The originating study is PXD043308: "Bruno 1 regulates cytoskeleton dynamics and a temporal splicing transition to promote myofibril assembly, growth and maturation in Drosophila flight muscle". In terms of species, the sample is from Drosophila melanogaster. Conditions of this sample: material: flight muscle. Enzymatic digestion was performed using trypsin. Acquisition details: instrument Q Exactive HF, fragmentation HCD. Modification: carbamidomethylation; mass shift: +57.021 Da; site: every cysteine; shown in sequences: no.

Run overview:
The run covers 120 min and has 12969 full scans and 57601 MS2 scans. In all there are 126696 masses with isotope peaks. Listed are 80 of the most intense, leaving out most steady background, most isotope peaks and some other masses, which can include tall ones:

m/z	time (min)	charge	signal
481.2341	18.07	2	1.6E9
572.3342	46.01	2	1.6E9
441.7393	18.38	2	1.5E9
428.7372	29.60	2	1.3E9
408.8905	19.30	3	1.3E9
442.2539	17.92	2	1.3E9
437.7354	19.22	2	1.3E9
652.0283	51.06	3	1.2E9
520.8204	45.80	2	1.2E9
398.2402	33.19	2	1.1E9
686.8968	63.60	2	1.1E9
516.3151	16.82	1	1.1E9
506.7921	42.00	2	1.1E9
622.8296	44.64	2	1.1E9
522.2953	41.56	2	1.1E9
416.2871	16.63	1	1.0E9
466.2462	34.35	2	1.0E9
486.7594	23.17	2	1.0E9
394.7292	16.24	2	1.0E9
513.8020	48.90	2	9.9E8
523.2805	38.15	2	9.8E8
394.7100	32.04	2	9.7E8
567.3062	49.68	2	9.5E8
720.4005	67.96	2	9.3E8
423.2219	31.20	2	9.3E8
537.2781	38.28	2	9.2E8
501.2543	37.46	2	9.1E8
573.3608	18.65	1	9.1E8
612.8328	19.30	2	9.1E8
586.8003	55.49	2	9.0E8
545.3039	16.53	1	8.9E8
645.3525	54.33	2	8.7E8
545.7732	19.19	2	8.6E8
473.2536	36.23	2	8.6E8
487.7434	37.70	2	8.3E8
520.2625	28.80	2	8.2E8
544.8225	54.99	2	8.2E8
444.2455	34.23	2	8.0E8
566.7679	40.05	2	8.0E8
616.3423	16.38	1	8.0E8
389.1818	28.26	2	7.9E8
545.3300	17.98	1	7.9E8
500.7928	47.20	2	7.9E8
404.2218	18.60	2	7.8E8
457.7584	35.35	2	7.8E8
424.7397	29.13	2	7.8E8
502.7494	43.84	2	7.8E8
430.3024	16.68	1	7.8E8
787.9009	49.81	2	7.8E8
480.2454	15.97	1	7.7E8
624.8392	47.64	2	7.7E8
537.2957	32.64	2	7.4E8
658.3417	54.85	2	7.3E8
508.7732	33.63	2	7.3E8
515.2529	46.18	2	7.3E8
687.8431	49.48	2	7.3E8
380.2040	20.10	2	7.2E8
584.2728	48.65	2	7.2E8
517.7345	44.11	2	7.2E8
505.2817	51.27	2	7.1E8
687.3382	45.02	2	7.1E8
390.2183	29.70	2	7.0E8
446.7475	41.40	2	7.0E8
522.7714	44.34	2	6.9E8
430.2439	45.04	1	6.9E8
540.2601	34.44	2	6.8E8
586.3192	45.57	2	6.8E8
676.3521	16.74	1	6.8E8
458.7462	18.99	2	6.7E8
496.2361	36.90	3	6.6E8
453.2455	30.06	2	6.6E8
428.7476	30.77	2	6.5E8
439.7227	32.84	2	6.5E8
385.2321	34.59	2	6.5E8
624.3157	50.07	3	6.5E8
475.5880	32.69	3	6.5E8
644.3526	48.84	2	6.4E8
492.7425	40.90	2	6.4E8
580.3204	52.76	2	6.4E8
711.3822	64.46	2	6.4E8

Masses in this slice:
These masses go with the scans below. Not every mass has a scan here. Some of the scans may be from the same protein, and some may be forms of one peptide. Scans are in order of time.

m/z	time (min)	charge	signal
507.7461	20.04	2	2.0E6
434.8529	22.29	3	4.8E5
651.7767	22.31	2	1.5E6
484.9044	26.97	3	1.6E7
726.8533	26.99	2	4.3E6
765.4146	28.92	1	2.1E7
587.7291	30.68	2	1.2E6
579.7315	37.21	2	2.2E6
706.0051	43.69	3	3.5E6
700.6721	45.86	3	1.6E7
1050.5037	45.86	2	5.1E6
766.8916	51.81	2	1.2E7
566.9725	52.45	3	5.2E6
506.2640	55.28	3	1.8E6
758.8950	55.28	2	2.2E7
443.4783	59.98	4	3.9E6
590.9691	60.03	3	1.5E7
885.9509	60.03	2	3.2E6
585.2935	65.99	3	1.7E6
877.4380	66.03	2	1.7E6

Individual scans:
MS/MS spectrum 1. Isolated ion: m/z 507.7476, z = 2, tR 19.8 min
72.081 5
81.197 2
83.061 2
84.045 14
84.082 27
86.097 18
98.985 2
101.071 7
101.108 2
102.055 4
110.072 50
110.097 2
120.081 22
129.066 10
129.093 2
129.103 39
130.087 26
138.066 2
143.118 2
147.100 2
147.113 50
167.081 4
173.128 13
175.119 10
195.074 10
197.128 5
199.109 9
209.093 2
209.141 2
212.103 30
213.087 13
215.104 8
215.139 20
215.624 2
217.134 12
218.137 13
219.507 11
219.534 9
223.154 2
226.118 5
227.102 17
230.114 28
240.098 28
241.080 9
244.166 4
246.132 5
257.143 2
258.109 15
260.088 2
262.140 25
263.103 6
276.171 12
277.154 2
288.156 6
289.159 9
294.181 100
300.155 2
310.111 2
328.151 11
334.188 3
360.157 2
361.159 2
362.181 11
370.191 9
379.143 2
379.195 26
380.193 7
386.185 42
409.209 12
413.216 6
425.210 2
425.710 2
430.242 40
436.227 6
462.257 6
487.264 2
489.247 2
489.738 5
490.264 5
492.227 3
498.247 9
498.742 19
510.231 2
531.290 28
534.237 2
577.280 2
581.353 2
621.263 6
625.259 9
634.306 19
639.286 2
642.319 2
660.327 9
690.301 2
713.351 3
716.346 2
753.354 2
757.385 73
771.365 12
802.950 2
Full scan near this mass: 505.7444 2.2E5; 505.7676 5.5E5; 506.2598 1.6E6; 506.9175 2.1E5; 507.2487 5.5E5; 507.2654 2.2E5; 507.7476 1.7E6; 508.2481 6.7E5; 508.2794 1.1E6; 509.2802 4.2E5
Fragment annotation: 175.119 is y1 +R, 430.242 is y4 +PGT, 215.624 is y4++, 531.290 is y5 +T, 660.327 is y6 +E, 757.385 is y7 +P, 379.195 is y7++, 258.109 is b2 +QE, 413.216 is y4-NH3, 257.143 is y5-H2O++, 642.319 is y6-H2O, 370.191 is y7-H2O++, 240.098 is b2-H2O, 241.080 is b2-NH3, 101.071 is a1, 230.114 is a2, 498.742 is prec-H2O++, 328.151 is int PET, 84.045 is immonium E-H2O, 102.055 is immonium E
Sequence: QEPETPGTR [near certain]
From: Titin (sls, Q9I7U4)

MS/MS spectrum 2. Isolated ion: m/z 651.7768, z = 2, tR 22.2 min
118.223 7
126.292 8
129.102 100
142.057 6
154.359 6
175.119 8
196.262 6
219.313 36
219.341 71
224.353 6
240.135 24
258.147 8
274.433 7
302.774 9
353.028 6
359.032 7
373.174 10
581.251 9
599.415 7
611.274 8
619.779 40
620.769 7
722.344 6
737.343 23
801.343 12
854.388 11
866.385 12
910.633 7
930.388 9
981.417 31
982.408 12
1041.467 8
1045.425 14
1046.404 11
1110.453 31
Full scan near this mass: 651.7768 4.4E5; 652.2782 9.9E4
Fragment annotation: 175.119 is y1 +R, 801.343 is y6, 930.388 is y7 +E, 258.147 is b2 +KE, 373.174 is b3 +D, 581.251 is y4-CH4SO, 737.343 is y6-CH4SO, 866.385 is y7-CH4SO, 981.417 is y8-CH4SO, 1110.453 is y9-CH4SO, 240.135 is b2-H2O, 619.779 is prec-CH4SO++
Sequence: KEDEGVYM(ox)CR [very likely]
From: Titin (sls, Q9I7U4)

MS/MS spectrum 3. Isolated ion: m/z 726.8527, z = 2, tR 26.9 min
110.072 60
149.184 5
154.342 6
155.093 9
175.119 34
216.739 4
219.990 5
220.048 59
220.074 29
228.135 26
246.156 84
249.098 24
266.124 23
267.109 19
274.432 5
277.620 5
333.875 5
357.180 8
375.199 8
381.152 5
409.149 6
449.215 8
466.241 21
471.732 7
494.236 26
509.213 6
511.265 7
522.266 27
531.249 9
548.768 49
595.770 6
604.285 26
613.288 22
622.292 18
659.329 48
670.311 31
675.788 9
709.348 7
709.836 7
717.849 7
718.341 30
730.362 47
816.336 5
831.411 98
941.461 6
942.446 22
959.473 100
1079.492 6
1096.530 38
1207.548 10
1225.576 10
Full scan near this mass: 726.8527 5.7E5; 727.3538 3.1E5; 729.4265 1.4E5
Fragment annotation: 175.119 is y1 +R, 246.156 is y2 +A, 375.199 is y3 +E, 522.266 is y4 +F, 659.329 is y5 +H, 730.362 is y6 +A, 831.411 is y7 +T, 959.473 is y8 +Q, 1096.530 is y9 +H, 548.768 is y9++, 1225.576 is y10 +E, 613.288 is y10++, 670.311 is y11++ +N, 228.135 is b2 +IN, 357.180 is b3 +E, 494.236 is b4 +H, 622.292 is b5 +Q, 1207.548 is b10, 604.285 is b10++, 941.461 is y8-H2O, 942.446 is y8-NH3, 471.732 is y8-NH3++, 1079.492 is y9-NH3, 531.249 is b9-NH3++, 595.770 is b10-NH3++, 466.241 is a4, 717.849 is prec-H2O++, 718.341 is prec-NH3++, 249.098 is int EH-H2O, 266.124 is int HQ, 267.109 is int EH, 381.152 is int NEH, 509.213 is int NEHQ, 110.072 is immonium H
Sequence: INEHQTAHFEAR [near certain]
From: Titin (sls, Q9I7U4)

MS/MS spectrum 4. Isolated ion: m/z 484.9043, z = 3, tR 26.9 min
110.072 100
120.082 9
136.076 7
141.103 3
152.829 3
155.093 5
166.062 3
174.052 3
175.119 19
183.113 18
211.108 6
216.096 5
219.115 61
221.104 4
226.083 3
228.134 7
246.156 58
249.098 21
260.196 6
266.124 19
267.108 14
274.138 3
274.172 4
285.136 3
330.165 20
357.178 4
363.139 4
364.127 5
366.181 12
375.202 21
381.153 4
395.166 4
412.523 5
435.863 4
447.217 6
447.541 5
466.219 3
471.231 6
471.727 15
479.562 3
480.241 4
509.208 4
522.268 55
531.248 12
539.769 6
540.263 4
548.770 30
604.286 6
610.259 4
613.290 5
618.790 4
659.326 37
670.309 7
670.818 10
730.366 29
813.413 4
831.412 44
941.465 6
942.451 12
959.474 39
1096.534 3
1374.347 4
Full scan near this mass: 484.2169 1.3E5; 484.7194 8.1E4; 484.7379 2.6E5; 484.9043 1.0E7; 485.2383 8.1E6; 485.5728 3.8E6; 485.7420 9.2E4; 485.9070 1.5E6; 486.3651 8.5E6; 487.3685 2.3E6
Same neutral mass as scan 3, at another charge and at about the same time. Recurring here: scan 3's y5, y6, y7, y8, y9, y9++, y10++ and y11++.
Fragment annotation: 175.119 is y1 +R, 246.156 is y2 +A, 375.202 is y3 +E, 522.268 is y4 +F, 659.326 is y5 +H, 330.165 is y5++, 730.366 is y6 +A, 831.412 is y7 +T, 959.474 is y8 +Q, 480.241 is y8++, 1096.534 is y9 +H, 548.770 is y9++, 366.181 is y9+++, 613.290 is y10++ +E, 670.309 is y11++ +N, 228.134 is b2 +IN, 357.178 is b3 +E, 466.219 is b8++, 604.286 is b10++ +FE, 813.413 is y7-H2O, 941.465 is y8-H2O, 942.451 is y8-NH3, 471.231 is y8-H2O++, 471.727 is y8-NH3++, 539.769 is y9-H2O++, 540.263 is y9-NH3++, 211.108 is b2-NH3, 531.248 is b9-NH3++, 249.098 is int EH-H2O, 266.124 is int HQ, 267.108 is int EH, 285.136 is int HF, 363.139 is int NEH-H2O, 381.153 is int NEH, 395.166 is int EHQ, 509.208 is int NEHQ, 110.072 is immonium H, 120.082 is immonium F
Sequence: INEHQTAHFEAR [near certain]
From: Titin (sls, Q9I7U4)

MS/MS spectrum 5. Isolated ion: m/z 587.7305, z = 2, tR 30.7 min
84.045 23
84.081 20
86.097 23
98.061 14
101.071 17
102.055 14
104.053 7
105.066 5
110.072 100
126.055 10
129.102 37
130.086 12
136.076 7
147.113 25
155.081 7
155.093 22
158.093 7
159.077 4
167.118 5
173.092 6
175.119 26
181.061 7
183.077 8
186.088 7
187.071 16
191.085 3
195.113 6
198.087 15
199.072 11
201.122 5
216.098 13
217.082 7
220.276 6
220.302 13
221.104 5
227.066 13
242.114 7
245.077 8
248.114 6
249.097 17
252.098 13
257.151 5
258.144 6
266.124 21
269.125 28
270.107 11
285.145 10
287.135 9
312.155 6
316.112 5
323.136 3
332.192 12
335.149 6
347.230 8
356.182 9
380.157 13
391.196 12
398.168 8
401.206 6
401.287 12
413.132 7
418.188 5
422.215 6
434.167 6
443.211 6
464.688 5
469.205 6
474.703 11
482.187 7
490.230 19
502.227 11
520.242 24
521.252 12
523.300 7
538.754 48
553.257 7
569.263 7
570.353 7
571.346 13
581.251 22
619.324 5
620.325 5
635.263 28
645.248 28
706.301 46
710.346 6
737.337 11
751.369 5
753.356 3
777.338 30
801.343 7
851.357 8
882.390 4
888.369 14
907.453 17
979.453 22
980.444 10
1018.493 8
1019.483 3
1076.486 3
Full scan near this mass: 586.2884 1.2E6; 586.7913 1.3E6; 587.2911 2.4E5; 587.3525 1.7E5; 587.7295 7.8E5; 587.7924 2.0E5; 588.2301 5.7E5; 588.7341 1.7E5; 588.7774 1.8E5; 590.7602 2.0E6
Compared with scan 2, this peptide measures about 128.09 Da lighter. Recurring here: that scan's y1 and y6. Moved by the same mass: that scan's b3 to 245.077 (b2 here).
Fragment annotation: 175.119 is y1 +R, 335.149 is y2 +C, 482.187 is y3 +M(ox), 645.248 is y4 +Y, 801.343 is y6 +GV, 245.077 is b2 +ED, 158.093 is y1-NH3, 418.188 is y3-CH4SO, 581.251 is y4-CH4SO, 737.337 is y6-CH4SO, 227.066 is b2-H2O, 413.132 is b4-H2O, 102.055 is a1, 217.082 is a2, 84.045 is immonium E-H2O, 104.053 is immonium M, 136.076 is immonium Y
Sequence: EDEGVYM(ox)CR [very likely]
From: Titin (sls, Q9I7U4)

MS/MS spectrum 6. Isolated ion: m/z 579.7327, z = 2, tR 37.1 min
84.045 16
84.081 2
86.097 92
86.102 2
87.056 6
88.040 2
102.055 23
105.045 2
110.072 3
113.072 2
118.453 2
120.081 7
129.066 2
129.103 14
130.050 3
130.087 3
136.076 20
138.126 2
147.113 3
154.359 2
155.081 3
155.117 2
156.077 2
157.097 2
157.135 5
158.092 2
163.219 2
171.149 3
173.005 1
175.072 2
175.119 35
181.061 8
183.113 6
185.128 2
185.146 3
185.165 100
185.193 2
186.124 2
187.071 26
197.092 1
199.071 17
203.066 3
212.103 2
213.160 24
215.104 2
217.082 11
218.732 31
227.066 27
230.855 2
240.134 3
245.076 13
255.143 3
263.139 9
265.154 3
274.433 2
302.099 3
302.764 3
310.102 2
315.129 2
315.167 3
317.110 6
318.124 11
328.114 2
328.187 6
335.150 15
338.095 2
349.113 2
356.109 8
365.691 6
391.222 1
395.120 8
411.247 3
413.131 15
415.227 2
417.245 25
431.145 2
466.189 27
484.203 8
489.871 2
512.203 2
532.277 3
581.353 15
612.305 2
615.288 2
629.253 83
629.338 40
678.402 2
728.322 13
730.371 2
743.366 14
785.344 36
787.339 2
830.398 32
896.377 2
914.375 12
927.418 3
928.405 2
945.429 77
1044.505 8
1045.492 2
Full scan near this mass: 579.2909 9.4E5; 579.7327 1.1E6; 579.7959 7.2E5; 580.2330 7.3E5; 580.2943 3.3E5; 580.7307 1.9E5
Compared with scan 5, this peptide measures about 16.00 Da lighter. Shared peaks include scan 5's b2, y1 and y2. Moved by the same mass: that scan's y3 to 466.189, y4 to 629.253, y6 to 785.344.
Fragment annotation: 175.119 is y1 +R, 335.150 is y2 +C, 466.189 is y3 +M, 629.253 is y4 +Y, 315.129 is y4++, 728.322 is y5 +V, 785.344 is y6 +G, 245.076 is b2 +ED, 431.145 is b4 +EG, 158.092 is y1-NH3, 318.124 is y2-NH3, 896.377 is y7-H2O, 227.066 is b2-H2O, 356.109 is b3-H2O, 413.131 is b4-H2O, 512.203 is b5-H2O, 102.055 is a1, 217.082 is a2, 302.099 is int DEG, 84.045 is immonium E-H2O, 88.040 is immonium D, 136.076 is immonium Y
Sequence: EDEGVYMCR [near certain]
From: Titin (sls, Q9I7U4)
Looks chimeric with: LVDSNPDIER [z=2] - 213.160 is b2, 328.187 is b3, 417.245 is y3, 532.277 is y4, 743.366 is y6, 830.398 is y7, 945.429 is y8

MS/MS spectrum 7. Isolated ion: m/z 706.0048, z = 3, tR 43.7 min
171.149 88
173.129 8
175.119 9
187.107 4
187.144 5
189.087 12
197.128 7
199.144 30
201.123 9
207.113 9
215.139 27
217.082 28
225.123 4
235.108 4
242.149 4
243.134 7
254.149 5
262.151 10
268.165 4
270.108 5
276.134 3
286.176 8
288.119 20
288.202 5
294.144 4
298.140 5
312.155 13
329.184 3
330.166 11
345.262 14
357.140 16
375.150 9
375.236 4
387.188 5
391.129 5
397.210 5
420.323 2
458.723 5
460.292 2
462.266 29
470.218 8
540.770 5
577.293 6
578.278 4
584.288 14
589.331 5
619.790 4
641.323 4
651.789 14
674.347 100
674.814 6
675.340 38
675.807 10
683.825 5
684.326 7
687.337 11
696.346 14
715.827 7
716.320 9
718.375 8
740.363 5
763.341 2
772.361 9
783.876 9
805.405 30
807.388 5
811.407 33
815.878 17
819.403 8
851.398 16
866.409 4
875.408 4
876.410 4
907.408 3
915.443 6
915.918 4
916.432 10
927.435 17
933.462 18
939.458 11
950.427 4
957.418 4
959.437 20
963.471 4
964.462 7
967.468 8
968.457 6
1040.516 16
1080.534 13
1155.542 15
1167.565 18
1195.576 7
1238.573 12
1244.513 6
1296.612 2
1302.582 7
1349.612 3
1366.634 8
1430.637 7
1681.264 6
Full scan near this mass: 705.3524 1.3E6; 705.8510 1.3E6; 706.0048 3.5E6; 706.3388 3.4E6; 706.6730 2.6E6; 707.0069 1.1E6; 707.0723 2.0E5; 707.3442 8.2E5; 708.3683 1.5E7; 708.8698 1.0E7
Fragment annotation: 175.119 is y1 +R, 262.151 is y2 +S, 375.236 is y3 +I, 462.266 is y4 +S, 577.293 is y5 +D, 674.347 is y6 +P, 811.407 is y7 +H, 939.458 is y8 +Q, 1040.516 is y9 +T, 1155.542 is y10 +D, 578.278 is y10++, 1302.582 is y11 +M(ox), 651.789 is y11++, 1430.637 is y12 +Q, 715.827 is y12++, 772.361 is y13++ +I, 815.878 is y14++ +S, 851.398 is y15++ +A, 915.918 is y16++ +E, 959.437 is y17++ +S, 199.144 is b2 +VV, 286.176 is b3 +S, 1238.573 is y11-CH4SO, 619.790 is y11-CH4SO++, 1366.634 is y12-CH4SO, 683.825 is y12-CH4SO++, 740.363 is y13-CH4SO++, 783.876 is y14-CH4SO++, 819.403 is y15-CH4SO++, 907.408 is y16-NH3++, 927.435 is y17-CH4SO++, 950.427 is y17-H2O++, 268.165 is b3-H2O, 397.210 is b4-H2O, 171.149 is a2, 173.129 is int SI-CO, 187.107 is int VS, 189.087 is int SE-CO, 201.123 is int SI, 217.082 is int SE, 242.149 is int IQ, 270.108 is int SEA-H2O, 288.119 is int SEA, 329.184 is int SIQ, 375.150 is int SEAS, 387.188 is int VSEA, 391.129 is int QM(ox)D, 684.326 is y12-CH4SO++ M+1
Sequence: VVSEASIQM(ox)DTQHPDSISR [near certain]
From: Titin (sls, Q9I7U4)

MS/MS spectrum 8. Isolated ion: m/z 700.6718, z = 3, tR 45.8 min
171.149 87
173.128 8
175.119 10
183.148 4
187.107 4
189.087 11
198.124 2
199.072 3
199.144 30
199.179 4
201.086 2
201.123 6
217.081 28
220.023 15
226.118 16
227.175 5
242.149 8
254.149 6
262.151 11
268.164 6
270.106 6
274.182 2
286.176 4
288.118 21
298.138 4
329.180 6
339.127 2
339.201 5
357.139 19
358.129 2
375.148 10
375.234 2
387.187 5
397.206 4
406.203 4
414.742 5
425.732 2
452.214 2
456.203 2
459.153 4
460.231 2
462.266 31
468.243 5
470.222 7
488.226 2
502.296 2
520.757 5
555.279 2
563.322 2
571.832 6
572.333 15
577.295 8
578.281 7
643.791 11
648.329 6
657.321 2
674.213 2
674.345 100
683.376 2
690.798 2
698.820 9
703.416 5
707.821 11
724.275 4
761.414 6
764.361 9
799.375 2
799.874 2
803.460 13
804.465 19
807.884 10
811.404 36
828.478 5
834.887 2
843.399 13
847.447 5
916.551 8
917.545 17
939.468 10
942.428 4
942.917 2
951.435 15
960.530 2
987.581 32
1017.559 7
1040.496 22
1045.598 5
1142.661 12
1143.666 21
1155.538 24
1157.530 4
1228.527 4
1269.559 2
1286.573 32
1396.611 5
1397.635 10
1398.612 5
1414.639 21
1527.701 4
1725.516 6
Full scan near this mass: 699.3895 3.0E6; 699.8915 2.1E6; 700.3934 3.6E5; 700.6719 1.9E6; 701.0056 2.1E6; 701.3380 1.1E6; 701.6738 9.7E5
Against scan 7, this peptide measures about 16.00 Da lighter. Shared peaks include that scan's y4, y5, y6, y7, y8, y9, y10 and y10++. Moved by the same mass, divided by the ion's charge: that scan's y11 to 1286.573, y11++ to 643.791, y12 to 1414.639, y12++ to 707.821, y13++ to 764.361.
Fragment annotation: 175.119 is y1 +R, 262.151 is y2 +S, 375.234 is y3 +I, 462.266 is y4 +S, 577.295 is y5 +D, 674.345 is y6 +P, 811.404 is y7 +H, 406.203 is y7++, 939.468 is y8 +Q, 1040.496 is y9 +T, 520.757 is y9++, 1155.538 is y10 +D, 578.281 is y10++, 1286.573 is y11 +M, 643.791 is y11++, 1414.639 is y12 +Q, 707.821 is y12++, 1527.701 is y13 +I, 764.361 is y13++, 807.884 is y14++ +S, 843.399 is y15++ +A, 951.435 is y17++ +SE, 199.144 is b2 +VV, 286.176 is b3 +S, 657.321 is y6-NH3, 1269.559 is y11-NH3, 1396.611 is y12-H2O, 698.820 is y12-H2O++, 799.375 is y14-NH3++, 834.887 is y15-NH3++, 942.428 is y17-H2O++, 942.917 is y17-NH3++, 268.164 is b3-H2O, 397.206 is b4-H2O, 468.243 is b5-H2O, 555.279 is b6-H2O, 171.149 is a2, 173.128 is int SI-CO, 187.107 is int VS, 189.087 is int SE-CO, 199.072 is int SE-H2O, 201.086 is int EA, 201.123 is int SI, 217.081 is int SE, 242.149 is int IQ, 270.106 is int SEA-H2O, 288.118 is int SEA, 329.180 is int SIQ, 375.148 is int SEAS, 387.187 is int VSEA, 799.874 is y14-NH3++ M+1
Sequence: VVSEASIQMDTQHPDSISR [near certain]
From: Titin (sls, Q9I7U4)

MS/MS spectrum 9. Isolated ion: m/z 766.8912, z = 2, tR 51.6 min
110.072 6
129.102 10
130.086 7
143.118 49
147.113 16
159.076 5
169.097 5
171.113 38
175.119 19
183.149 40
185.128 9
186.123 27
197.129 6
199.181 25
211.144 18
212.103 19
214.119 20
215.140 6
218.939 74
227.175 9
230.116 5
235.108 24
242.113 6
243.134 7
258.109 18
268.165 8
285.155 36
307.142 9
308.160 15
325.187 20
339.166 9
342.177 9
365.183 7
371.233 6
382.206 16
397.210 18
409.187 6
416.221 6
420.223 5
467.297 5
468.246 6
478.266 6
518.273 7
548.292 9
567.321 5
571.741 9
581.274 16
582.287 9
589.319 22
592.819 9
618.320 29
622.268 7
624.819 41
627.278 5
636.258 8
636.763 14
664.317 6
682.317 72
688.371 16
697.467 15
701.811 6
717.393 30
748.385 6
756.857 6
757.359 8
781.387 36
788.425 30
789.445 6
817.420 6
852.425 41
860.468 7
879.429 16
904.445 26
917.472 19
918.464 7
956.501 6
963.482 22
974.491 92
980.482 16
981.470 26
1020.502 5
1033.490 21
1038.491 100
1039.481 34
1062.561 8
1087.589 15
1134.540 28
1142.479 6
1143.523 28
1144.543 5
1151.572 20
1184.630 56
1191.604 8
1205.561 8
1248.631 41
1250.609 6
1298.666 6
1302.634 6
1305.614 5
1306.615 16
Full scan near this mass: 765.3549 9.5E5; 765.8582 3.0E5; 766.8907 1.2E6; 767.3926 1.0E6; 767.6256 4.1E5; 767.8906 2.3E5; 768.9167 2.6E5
Fragment annotation: 175.119 is y1 +R, 409.187 is y3 +SM(ox), 581.274 is y5 +TA, 682.317 is y6 +T, 781.387 is y7 +V, 852.425 is y8 +A, 981.470 is y9 +E, 1038.491 is y10 +G, 1151.572 is y11 +L, 1248.631 is y12 +P, 624.819 is y12++, 171.113 is b2 +AV, 285.155 is b3 +N, 382.206 is b4 +P, 618.320 is y6-CH4SO, 664.317 is y6-H2O, 717.393 is y7-CH4SO, 788.425 is y8-CH4SO, 917.472 is y9-CH4SO, 974.491 is y10-CH4SO, 1134.540 is y11-NH3, 1184.630 is y12-CH4SO, 592.819 is y12-CH4SO++, 1298.666 is y13-CH4SO, 365.183 is b4-NH3, 478.266 is b5-NH3, 143.118 is a2, 258.109 is int GEA, 268.165 is int PLG, 325.187 is int NPL, 397.210 is int PLGE, 468.246 is int PLGEA
Sequence: AVNPLGEAVTTASM(ox)R [near certain]
From: Titin (sls, Q9I7U4)

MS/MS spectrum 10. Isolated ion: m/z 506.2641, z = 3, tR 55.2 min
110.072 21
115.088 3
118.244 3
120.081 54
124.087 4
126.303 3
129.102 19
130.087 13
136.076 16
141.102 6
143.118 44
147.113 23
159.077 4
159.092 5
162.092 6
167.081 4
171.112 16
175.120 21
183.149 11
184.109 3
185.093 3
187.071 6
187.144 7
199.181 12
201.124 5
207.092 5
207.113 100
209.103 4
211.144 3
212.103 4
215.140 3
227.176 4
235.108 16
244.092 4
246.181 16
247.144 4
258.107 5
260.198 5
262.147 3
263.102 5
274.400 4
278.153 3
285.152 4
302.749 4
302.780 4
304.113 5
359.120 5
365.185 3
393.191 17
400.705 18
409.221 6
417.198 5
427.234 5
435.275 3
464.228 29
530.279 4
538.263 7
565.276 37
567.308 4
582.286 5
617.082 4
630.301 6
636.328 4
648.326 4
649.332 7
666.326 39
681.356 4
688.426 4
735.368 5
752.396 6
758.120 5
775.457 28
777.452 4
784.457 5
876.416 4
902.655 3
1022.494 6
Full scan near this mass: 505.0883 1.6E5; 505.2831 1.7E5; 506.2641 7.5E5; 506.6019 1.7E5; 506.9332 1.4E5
Relative to scan 9, this peptide measures about 16.00 Da lighter. Shared peaks include scan 9's b2, b3 and y1. Shifted by that mass: scan 9's y3 to 393.191, y5 to 565.276, y6 to 666.326, y10 to 1022.494.
Fragment annotation: 175.120 is y1 +R, 393.191 is y3 +SM, 464.228 is y4 +A, 565.276 is y5 +T, 666.326 is y6 +T, 1022.494 is y10, 171.112 is b2 +AV, 285.152 is b3 +N, 681.356 is b7, 752.396 is b8 +A, 365.185 is b4-NH3, 735.368 is b8-NH3, 143.118 is a2, 258.107 is int GEA
Sequence: AVNPLGEAVTTASMR [near certain]
From: Titin (sls, Q9I7U4)

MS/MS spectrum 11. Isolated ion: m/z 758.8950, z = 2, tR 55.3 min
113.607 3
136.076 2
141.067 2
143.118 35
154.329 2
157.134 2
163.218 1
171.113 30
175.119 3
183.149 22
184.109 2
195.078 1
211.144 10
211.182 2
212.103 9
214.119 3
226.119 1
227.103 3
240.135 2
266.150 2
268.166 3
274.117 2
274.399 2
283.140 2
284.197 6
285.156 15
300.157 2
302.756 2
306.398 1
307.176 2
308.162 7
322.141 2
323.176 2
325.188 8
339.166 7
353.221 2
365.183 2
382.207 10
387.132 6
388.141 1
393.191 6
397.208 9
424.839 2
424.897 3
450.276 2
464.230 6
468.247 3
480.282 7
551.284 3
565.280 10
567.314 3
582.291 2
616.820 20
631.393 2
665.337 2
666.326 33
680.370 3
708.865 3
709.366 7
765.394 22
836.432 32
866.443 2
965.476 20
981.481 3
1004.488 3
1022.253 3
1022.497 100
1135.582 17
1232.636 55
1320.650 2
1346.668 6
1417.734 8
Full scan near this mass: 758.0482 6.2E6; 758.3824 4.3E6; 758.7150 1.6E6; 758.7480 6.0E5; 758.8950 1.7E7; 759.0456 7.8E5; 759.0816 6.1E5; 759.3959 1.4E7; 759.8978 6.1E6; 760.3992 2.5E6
Same neutral mass as scan 10, in a different charge state and at about the same time. The peaks in common include scan 10's b2, b3, y1, y3, y4, y5, y6 and y10.
Fragment annotation: 175.119 is y1 +R, 393.191 is y3 +SM, 464.230 is y4 +A, 565.280 is y5 +T, 666.326 is y6 +T, 765.394 is y7 +V, 836.432 is y8 +A, 965.476 is y9 +E, 1022.497 is y10 +G, 1135.582 is y11 +L, 1232.636 is y12 +P, 616.820 is y12++, 1346.668 is y13 +N, 171.113 is b2 +AV, 285.156 is b3 +N, 382.207 is b4 +P, 1004.488 is y10-H2O, 365.183 is b4-NH3, 143.118 is a2, 183.149 is int PL-CO, 184.109 is int NP-CO, 211.144 is int PL, 212.103 is int NP, 214.119 is int VN, 268.166 is int PLG, 300.157 is int LGE, 325.188 is int NPL, 397.208 is int PLGE, 468.247 is int PLGEA, 567.314 is int PLGEAV
Sequence: AVNPLGEAVTTASMR [near certain]
From: Titin (sls, Q9I7U4)

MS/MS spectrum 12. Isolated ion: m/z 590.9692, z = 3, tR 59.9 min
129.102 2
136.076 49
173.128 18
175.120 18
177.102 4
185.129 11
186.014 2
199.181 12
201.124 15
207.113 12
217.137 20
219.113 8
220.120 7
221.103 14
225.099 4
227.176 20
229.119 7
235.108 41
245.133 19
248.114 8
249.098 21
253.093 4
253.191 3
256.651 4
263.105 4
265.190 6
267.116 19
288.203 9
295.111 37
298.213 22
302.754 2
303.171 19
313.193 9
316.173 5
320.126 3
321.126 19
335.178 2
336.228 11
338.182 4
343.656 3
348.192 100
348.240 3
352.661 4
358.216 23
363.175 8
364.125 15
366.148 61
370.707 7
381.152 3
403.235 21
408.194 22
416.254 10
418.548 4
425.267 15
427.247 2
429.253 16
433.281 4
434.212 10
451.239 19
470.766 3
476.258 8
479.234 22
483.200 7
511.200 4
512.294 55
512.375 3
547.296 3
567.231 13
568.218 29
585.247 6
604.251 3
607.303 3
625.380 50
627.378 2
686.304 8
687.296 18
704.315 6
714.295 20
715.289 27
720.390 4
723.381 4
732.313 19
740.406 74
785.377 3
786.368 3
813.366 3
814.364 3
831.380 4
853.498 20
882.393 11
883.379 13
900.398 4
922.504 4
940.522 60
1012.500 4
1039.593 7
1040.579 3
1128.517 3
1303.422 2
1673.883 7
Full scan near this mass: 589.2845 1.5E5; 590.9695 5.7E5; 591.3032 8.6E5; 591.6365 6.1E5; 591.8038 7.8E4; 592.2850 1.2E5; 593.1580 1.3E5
Fragment annotation: 175.120 is y1 +R, 288.203 is y2 +I, 425.267 is y3 +H, 512.294 is y4 +S, 256.651 is y4++, 625.380 is y5 +I, 313.193 is y5++, 740.406 is y6 +D, 370.707 is y6++, 853.498 is y7 +L, 427.247 is y7++, 940.522 is y8 +S, 470.766 is y8++, 1039.593 is y9 +V, 381.152 is b3 +QHD, 585.247 is b5 +FG, 732.313 is b6 +F, 831.380 is b7 +V, 723.381 is y6-NH3, 248.114 is b2-H2O, 249.098 is b2-NH3, 364.125 is b3-NH3, 511.200 is b4-NH3, 567.231 is b5-H2O, 568.218 is b5-NH3, 714.295 is b6-H2O, 715.289 is b6-NH3, 813.366 is b7-H2O, 900.398 is b8-H2O, 1128.517 is b10-H2O, 704.315 is a6, 320.126 is int DFG, 338.182 is int ISH, 451.239 is int FGFV
Sequence: QHDFGFVSLDISHIR [near certain]
From: Titin (sls, Q9I7U4)

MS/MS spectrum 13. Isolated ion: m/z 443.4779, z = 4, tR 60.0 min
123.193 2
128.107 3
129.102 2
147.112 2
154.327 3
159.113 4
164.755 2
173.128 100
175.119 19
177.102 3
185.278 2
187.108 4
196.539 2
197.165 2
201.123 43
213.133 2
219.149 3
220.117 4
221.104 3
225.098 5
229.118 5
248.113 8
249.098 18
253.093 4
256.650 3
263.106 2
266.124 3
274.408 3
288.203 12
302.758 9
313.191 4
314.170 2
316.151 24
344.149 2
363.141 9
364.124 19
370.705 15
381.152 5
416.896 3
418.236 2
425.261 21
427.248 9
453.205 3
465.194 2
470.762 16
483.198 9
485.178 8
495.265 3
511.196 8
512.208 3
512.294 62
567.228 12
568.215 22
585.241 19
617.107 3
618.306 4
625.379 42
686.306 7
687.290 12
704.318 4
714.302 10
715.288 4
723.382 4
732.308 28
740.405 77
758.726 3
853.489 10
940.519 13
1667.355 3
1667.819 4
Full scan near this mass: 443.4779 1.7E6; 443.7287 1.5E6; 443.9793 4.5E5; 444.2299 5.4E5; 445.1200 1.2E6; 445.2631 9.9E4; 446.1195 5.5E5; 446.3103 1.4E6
The same neutral mass as scan 12, in a different charge state and at about the same time. Recurring here: that scan's y5, y5++, y6, y6++, y7, y7++, y8 and y8++.
Fragment annotation: 175.119 is y1 +R, 288.203 is y2 +I, 425.261 is y3 +H, 213.133 is y3++, 512.294 is y4 +S, 256.650 is y4++, 625.379 is y5 +I, 313.191 is y5++, 740.405 is y6 +D, 370.705 is y6++, 853.489 is y7 +L, 427.248 is y7++, 940.519 is y8 +S, 470.762 is y8++, 266.124 is b2 +QH, 381.152 is b3 +D, 585.241 is b5 +FG, 732.308 is b6 +F, 495.265 is y4-NH3, 723.382 is y6-NH3, 248.113 is b2-H2O, 249.098 is b2-NH3, 363.141 is b3-H2O, 364.124 is b3-NH3, 511.196 is b4-NH3, 567.228 is b5-H2O, 568.215 is b5-NH3, 714.302 is b6-H2O, 715.288 is b6-NH3, 704.318 is a6, 159.113 is int VS-CO, 173.128 is int SL-CO, 187.108 is int VS, 201.123 is int SL, 225.098 is int SH, 229.118 is int LD, 253.093 is int HD, 316.151 is int SLD
Sequence: QHDFGFVSLDISHIR [near certain]
From: Titin (sls, Q9I7U4)

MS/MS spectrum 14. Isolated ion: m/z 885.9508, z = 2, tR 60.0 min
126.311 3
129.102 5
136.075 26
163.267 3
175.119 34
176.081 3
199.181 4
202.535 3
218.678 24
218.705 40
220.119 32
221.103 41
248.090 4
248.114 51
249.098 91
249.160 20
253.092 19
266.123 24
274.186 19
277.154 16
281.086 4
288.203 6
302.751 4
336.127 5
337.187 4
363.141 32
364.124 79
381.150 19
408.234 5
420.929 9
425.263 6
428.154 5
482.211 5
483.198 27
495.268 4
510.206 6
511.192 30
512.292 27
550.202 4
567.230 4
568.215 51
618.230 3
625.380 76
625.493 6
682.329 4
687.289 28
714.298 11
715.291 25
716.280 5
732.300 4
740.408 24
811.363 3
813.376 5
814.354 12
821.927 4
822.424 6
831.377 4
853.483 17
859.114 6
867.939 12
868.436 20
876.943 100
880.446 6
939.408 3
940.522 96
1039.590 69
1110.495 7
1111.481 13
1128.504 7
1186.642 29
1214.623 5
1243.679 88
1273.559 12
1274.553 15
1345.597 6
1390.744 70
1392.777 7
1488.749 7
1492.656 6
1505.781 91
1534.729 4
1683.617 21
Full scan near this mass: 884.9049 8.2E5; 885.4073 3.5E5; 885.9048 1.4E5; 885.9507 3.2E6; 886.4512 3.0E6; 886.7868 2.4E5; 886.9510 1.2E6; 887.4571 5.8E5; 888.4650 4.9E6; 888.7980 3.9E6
Same neutral mass as scan 12, at another charge and at about the same time. The peaks in common include scan 12's y2, y3, y4, y5, y6, y7, y8 and y9.
Fragment annotation: 175.119 is y1 +R, 288.203 is y2 +I, 425.263 is y3 +H, 512.292 is y4 +S, 625.380 is y5 +I, 740.408 is y6 +D, 853.483 is y7 +L, 940.522 is y8 +S, 1039.590 is y9 +V, 1186.642 is y10 +F, 1243.679 is y11 +G, 1390.744 is y12 +F, 1505.781 is y13 +D, 821.927 is y14++ +H, 266.123 is b2 +QH, 381.150 is b3 +D, 732.300 is b6 +FGF, 831.377 is b7 +V, 408.234 is y3-NH3, 495.268 is y4-NH3, 1488.749 is y13-NH3, 248.114 is b2-H2O, 249.098 is b2-NH3, 363.141 is b3-H2O, 364.124 is b3-NH3, 510.206 is b4-H2O, 511.192 is b4-NH3, 567.230 is b5-H2O, 568.215 is b5-NH3, 714.298 is b6-H2O, 715.291 is b6-NH3, 813.376 is b7-H2O, 814.354 is b7-NH3, 1128.504 is b10-H2O, 876.943 is prec-H2O++, 253.092 is int HD, 822.424 is y14++ M+1
Sequence: QHDFGFVSLDISHIR [near certain]
From: Titin (sls, Q9I7U4)

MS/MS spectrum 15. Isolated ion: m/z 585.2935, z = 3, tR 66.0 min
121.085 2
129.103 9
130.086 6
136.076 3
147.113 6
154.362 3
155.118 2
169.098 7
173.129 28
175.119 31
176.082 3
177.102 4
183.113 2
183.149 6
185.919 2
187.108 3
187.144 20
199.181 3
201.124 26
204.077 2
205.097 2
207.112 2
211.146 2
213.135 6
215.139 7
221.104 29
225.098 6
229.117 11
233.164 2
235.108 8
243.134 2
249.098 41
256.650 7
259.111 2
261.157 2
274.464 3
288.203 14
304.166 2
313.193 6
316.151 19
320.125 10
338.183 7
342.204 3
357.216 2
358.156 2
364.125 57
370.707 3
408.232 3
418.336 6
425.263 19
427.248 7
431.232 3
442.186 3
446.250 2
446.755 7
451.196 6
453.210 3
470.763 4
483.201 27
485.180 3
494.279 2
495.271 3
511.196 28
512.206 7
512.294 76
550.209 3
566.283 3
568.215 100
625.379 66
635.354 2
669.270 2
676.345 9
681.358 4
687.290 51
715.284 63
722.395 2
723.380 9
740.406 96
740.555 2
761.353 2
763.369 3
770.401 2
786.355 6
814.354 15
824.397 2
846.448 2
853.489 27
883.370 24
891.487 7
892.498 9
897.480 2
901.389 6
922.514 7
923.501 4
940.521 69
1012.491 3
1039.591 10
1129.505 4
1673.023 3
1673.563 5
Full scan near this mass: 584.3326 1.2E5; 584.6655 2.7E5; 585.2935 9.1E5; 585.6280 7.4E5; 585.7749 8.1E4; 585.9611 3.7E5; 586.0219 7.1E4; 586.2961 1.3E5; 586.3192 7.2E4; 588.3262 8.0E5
Compared with scan 13, this peptide measures about 17.02 Da lighter. The peaks in common include that scan's y5, y5++, y6, y6++, y7, y7++, y8 and y8++. Moved by the same mass: scan 13's b2 to 249.098, b3 to 364.125, b5 to 568.215, b6 to 715.284.
Fragment annotation: 175.119 is y1 +R, 288.203 is y2 +I, 425.263 is y3 +H, 213.135 is y3++, 512.294 is y4 +S, 256.650 is y4++, 625.379 is y5 +I, 313.193 is y5++, 740.406 is y6 +D, 370.707 is y6++, 853.489 is y7 +L, 427.248 is y7++, 940.521 is y8 +S, 470.763 is y8++, 1039.591 is y9 +V, 249.098 is b2 +(pyro)-QH, 364.125 is b3 +D, 511.196 is b4 +F, 568.215 is b5 +G, 715.284 is b6 +F, 814.354 is b7 +V, 901.389 is b8 +S, 451.196 is b8++, 1129.505 is b10 +LD, 408.232 is y3-NH3, 494.279 is y4-H2O, 495.271 is y4-NH3, 722.395 is y6-H2O, 723.380 is y6-NH3, 922.514 is y8-H2O, 923.501 is y8-NH3, 550.209 is b5-H2O, 883.370 is b8-H2O, 442.186 is b8-H2O++, 221.104 is a2, 483.201 is a4, 687.290 is a6, 786.355 is a7, 169.098 is int VS-H2O, 173.129 is int SL-CO, 177.102 is int FG-CO, 183.113 is int SL-H2O, 187.108 is int VS, 201.124 is int SL, 205.097 is int FG, 225.098 is int SH, 229.117 is int LD, 304.166 is int GFV, 316.151 is int SLD, 320.125 is int DFG, 338.183 is int ISH, 342.204 is int LDI, 453.210 is int DISH
Sequence: (pyro)-QHDFGFVSLDISHIR [near certain]
From: Titin (sls, Q9I7U4)

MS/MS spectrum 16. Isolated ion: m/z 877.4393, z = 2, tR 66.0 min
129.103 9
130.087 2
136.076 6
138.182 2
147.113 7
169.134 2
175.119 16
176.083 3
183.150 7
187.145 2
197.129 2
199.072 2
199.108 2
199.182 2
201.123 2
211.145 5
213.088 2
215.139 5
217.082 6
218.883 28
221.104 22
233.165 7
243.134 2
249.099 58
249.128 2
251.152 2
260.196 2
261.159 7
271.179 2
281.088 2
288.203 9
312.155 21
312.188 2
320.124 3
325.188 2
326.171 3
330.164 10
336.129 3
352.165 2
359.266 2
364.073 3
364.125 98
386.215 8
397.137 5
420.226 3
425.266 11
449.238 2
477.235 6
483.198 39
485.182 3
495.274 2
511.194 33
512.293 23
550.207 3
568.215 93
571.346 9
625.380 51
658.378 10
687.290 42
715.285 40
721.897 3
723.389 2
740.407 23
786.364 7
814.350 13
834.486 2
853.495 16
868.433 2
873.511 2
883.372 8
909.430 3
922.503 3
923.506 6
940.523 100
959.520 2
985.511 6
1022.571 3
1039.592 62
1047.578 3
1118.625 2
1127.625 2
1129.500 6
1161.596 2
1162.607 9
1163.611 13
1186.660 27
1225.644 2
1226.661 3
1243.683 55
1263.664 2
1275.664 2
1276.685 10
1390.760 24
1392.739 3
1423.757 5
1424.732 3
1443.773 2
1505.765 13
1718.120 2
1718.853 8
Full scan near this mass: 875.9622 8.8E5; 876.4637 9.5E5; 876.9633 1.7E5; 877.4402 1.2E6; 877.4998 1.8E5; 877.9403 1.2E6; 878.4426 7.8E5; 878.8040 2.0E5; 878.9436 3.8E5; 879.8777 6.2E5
The same neutral mass as scan 15, at another charge and at about the same time. Recurring here: scan 15's y2, y3, y4, y5, y6, y7, y8 and y9.
Fragment annotation: 175.119 is y1 +R, 288.203 is y2 +I, 425.266 is y3 +H, 512.293 is y4 +S, 625.380 is y5 +I, 740.407 is y6 +D, 853.495 is y7 +L, 940.523 is y8 +S, 1039.592 is y9 +V, 1186.660 is y10 +F, 1243.683 is y11 +G, 1390.760 is y12 +F, 1505.765 is y13 +D, 249.099 is b2 +(pyro)-QH, 364.125 is b3 +D, 511.194 is b4 +F, 568.215 is b5 +G, 715.285 is b6 +F, 814.350 is b7 +V, 1129.500 is b10 +SLD, 271.179 is y2-NH3, 495.274 is y4-NH3, 1022.571 is y9-NH3, 1226.661 is y11-NH3, 550.207 is b5-H2O, 883.372 is b8-H2O, 221.104 is a2, 336.129 is a3, 483.198 is a4, 687.290 is a6, 868.433 is prec-H2O++, 201.123 is int SL, 251.152 is int HI, 320.124 is int DFG, 352.165 is int FGF
Sequence: (pyro)-QHDFGFVSLDISHIR [near certain]
From: Titin (sls, Q9I7U4)
Looks chimeric with: DTIFIDSSTISPDLVK [z=2] - 147.113 is y1, 217.082 is b2, 330.164 is b3, 359.266 is y3, 477.235 is b4, 571.346 is y5, 658.378 is y6, 1161.596 is y11

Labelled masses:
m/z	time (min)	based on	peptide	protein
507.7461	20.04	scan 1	QEPETPGTR	sls
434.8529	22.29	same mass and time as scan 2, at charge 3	KEDEGVYM(ox)CR	sls
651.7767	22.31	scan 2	KEDEGVYM(ox)CR	sls
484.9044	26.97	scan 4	INEHQTAHFEAR	sls
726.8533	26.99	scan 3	INEHQTAHFEAR	sls
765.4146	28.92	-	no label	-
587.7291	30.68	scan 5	EDEGVYM(ox)CR	sls
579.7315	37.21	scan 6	EDEGVYMCR	sls
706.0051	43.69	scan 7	VVSEASIQM(ox)DTQHPDSISR	sls
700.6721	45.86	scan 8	VVSEASIQMDTQHPDSISR	sls
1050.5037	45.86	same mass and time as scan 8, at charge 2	VVSEASIQMDTQHPDSISR	sls
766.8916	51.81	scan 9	AVNPLGEAVTTASM(ox)R	sls
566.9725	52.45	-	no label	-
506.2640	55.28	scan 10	AVNPLGEAVTTASMR	sls
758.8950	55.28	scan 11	AVNPLGEAVTTASMR	sls
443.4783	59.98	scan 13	QHDFGFVSLDISHIR	sls
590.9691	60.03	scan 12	QHDFGFVSLDISHIR	sls
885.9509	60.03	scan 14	QHDFGFVSLDISHIR	sls
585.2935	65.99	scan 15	(pyro)-QHDFGFVSLDISHIR	sls
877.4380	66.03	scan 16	(pyro)-QHDFGFVSLDISHIR	sls

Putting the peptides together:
- Scans 1, 2, 3, 4, 5, 6, 7, 8, 9, 10, 11, 12, 13, 14, 15 and 16: 7 peptides of Titin (sls, Q9I7U4). These scans cover residues 2345-2353, 2368-2379 and 2408-2466 of its 18141 residues.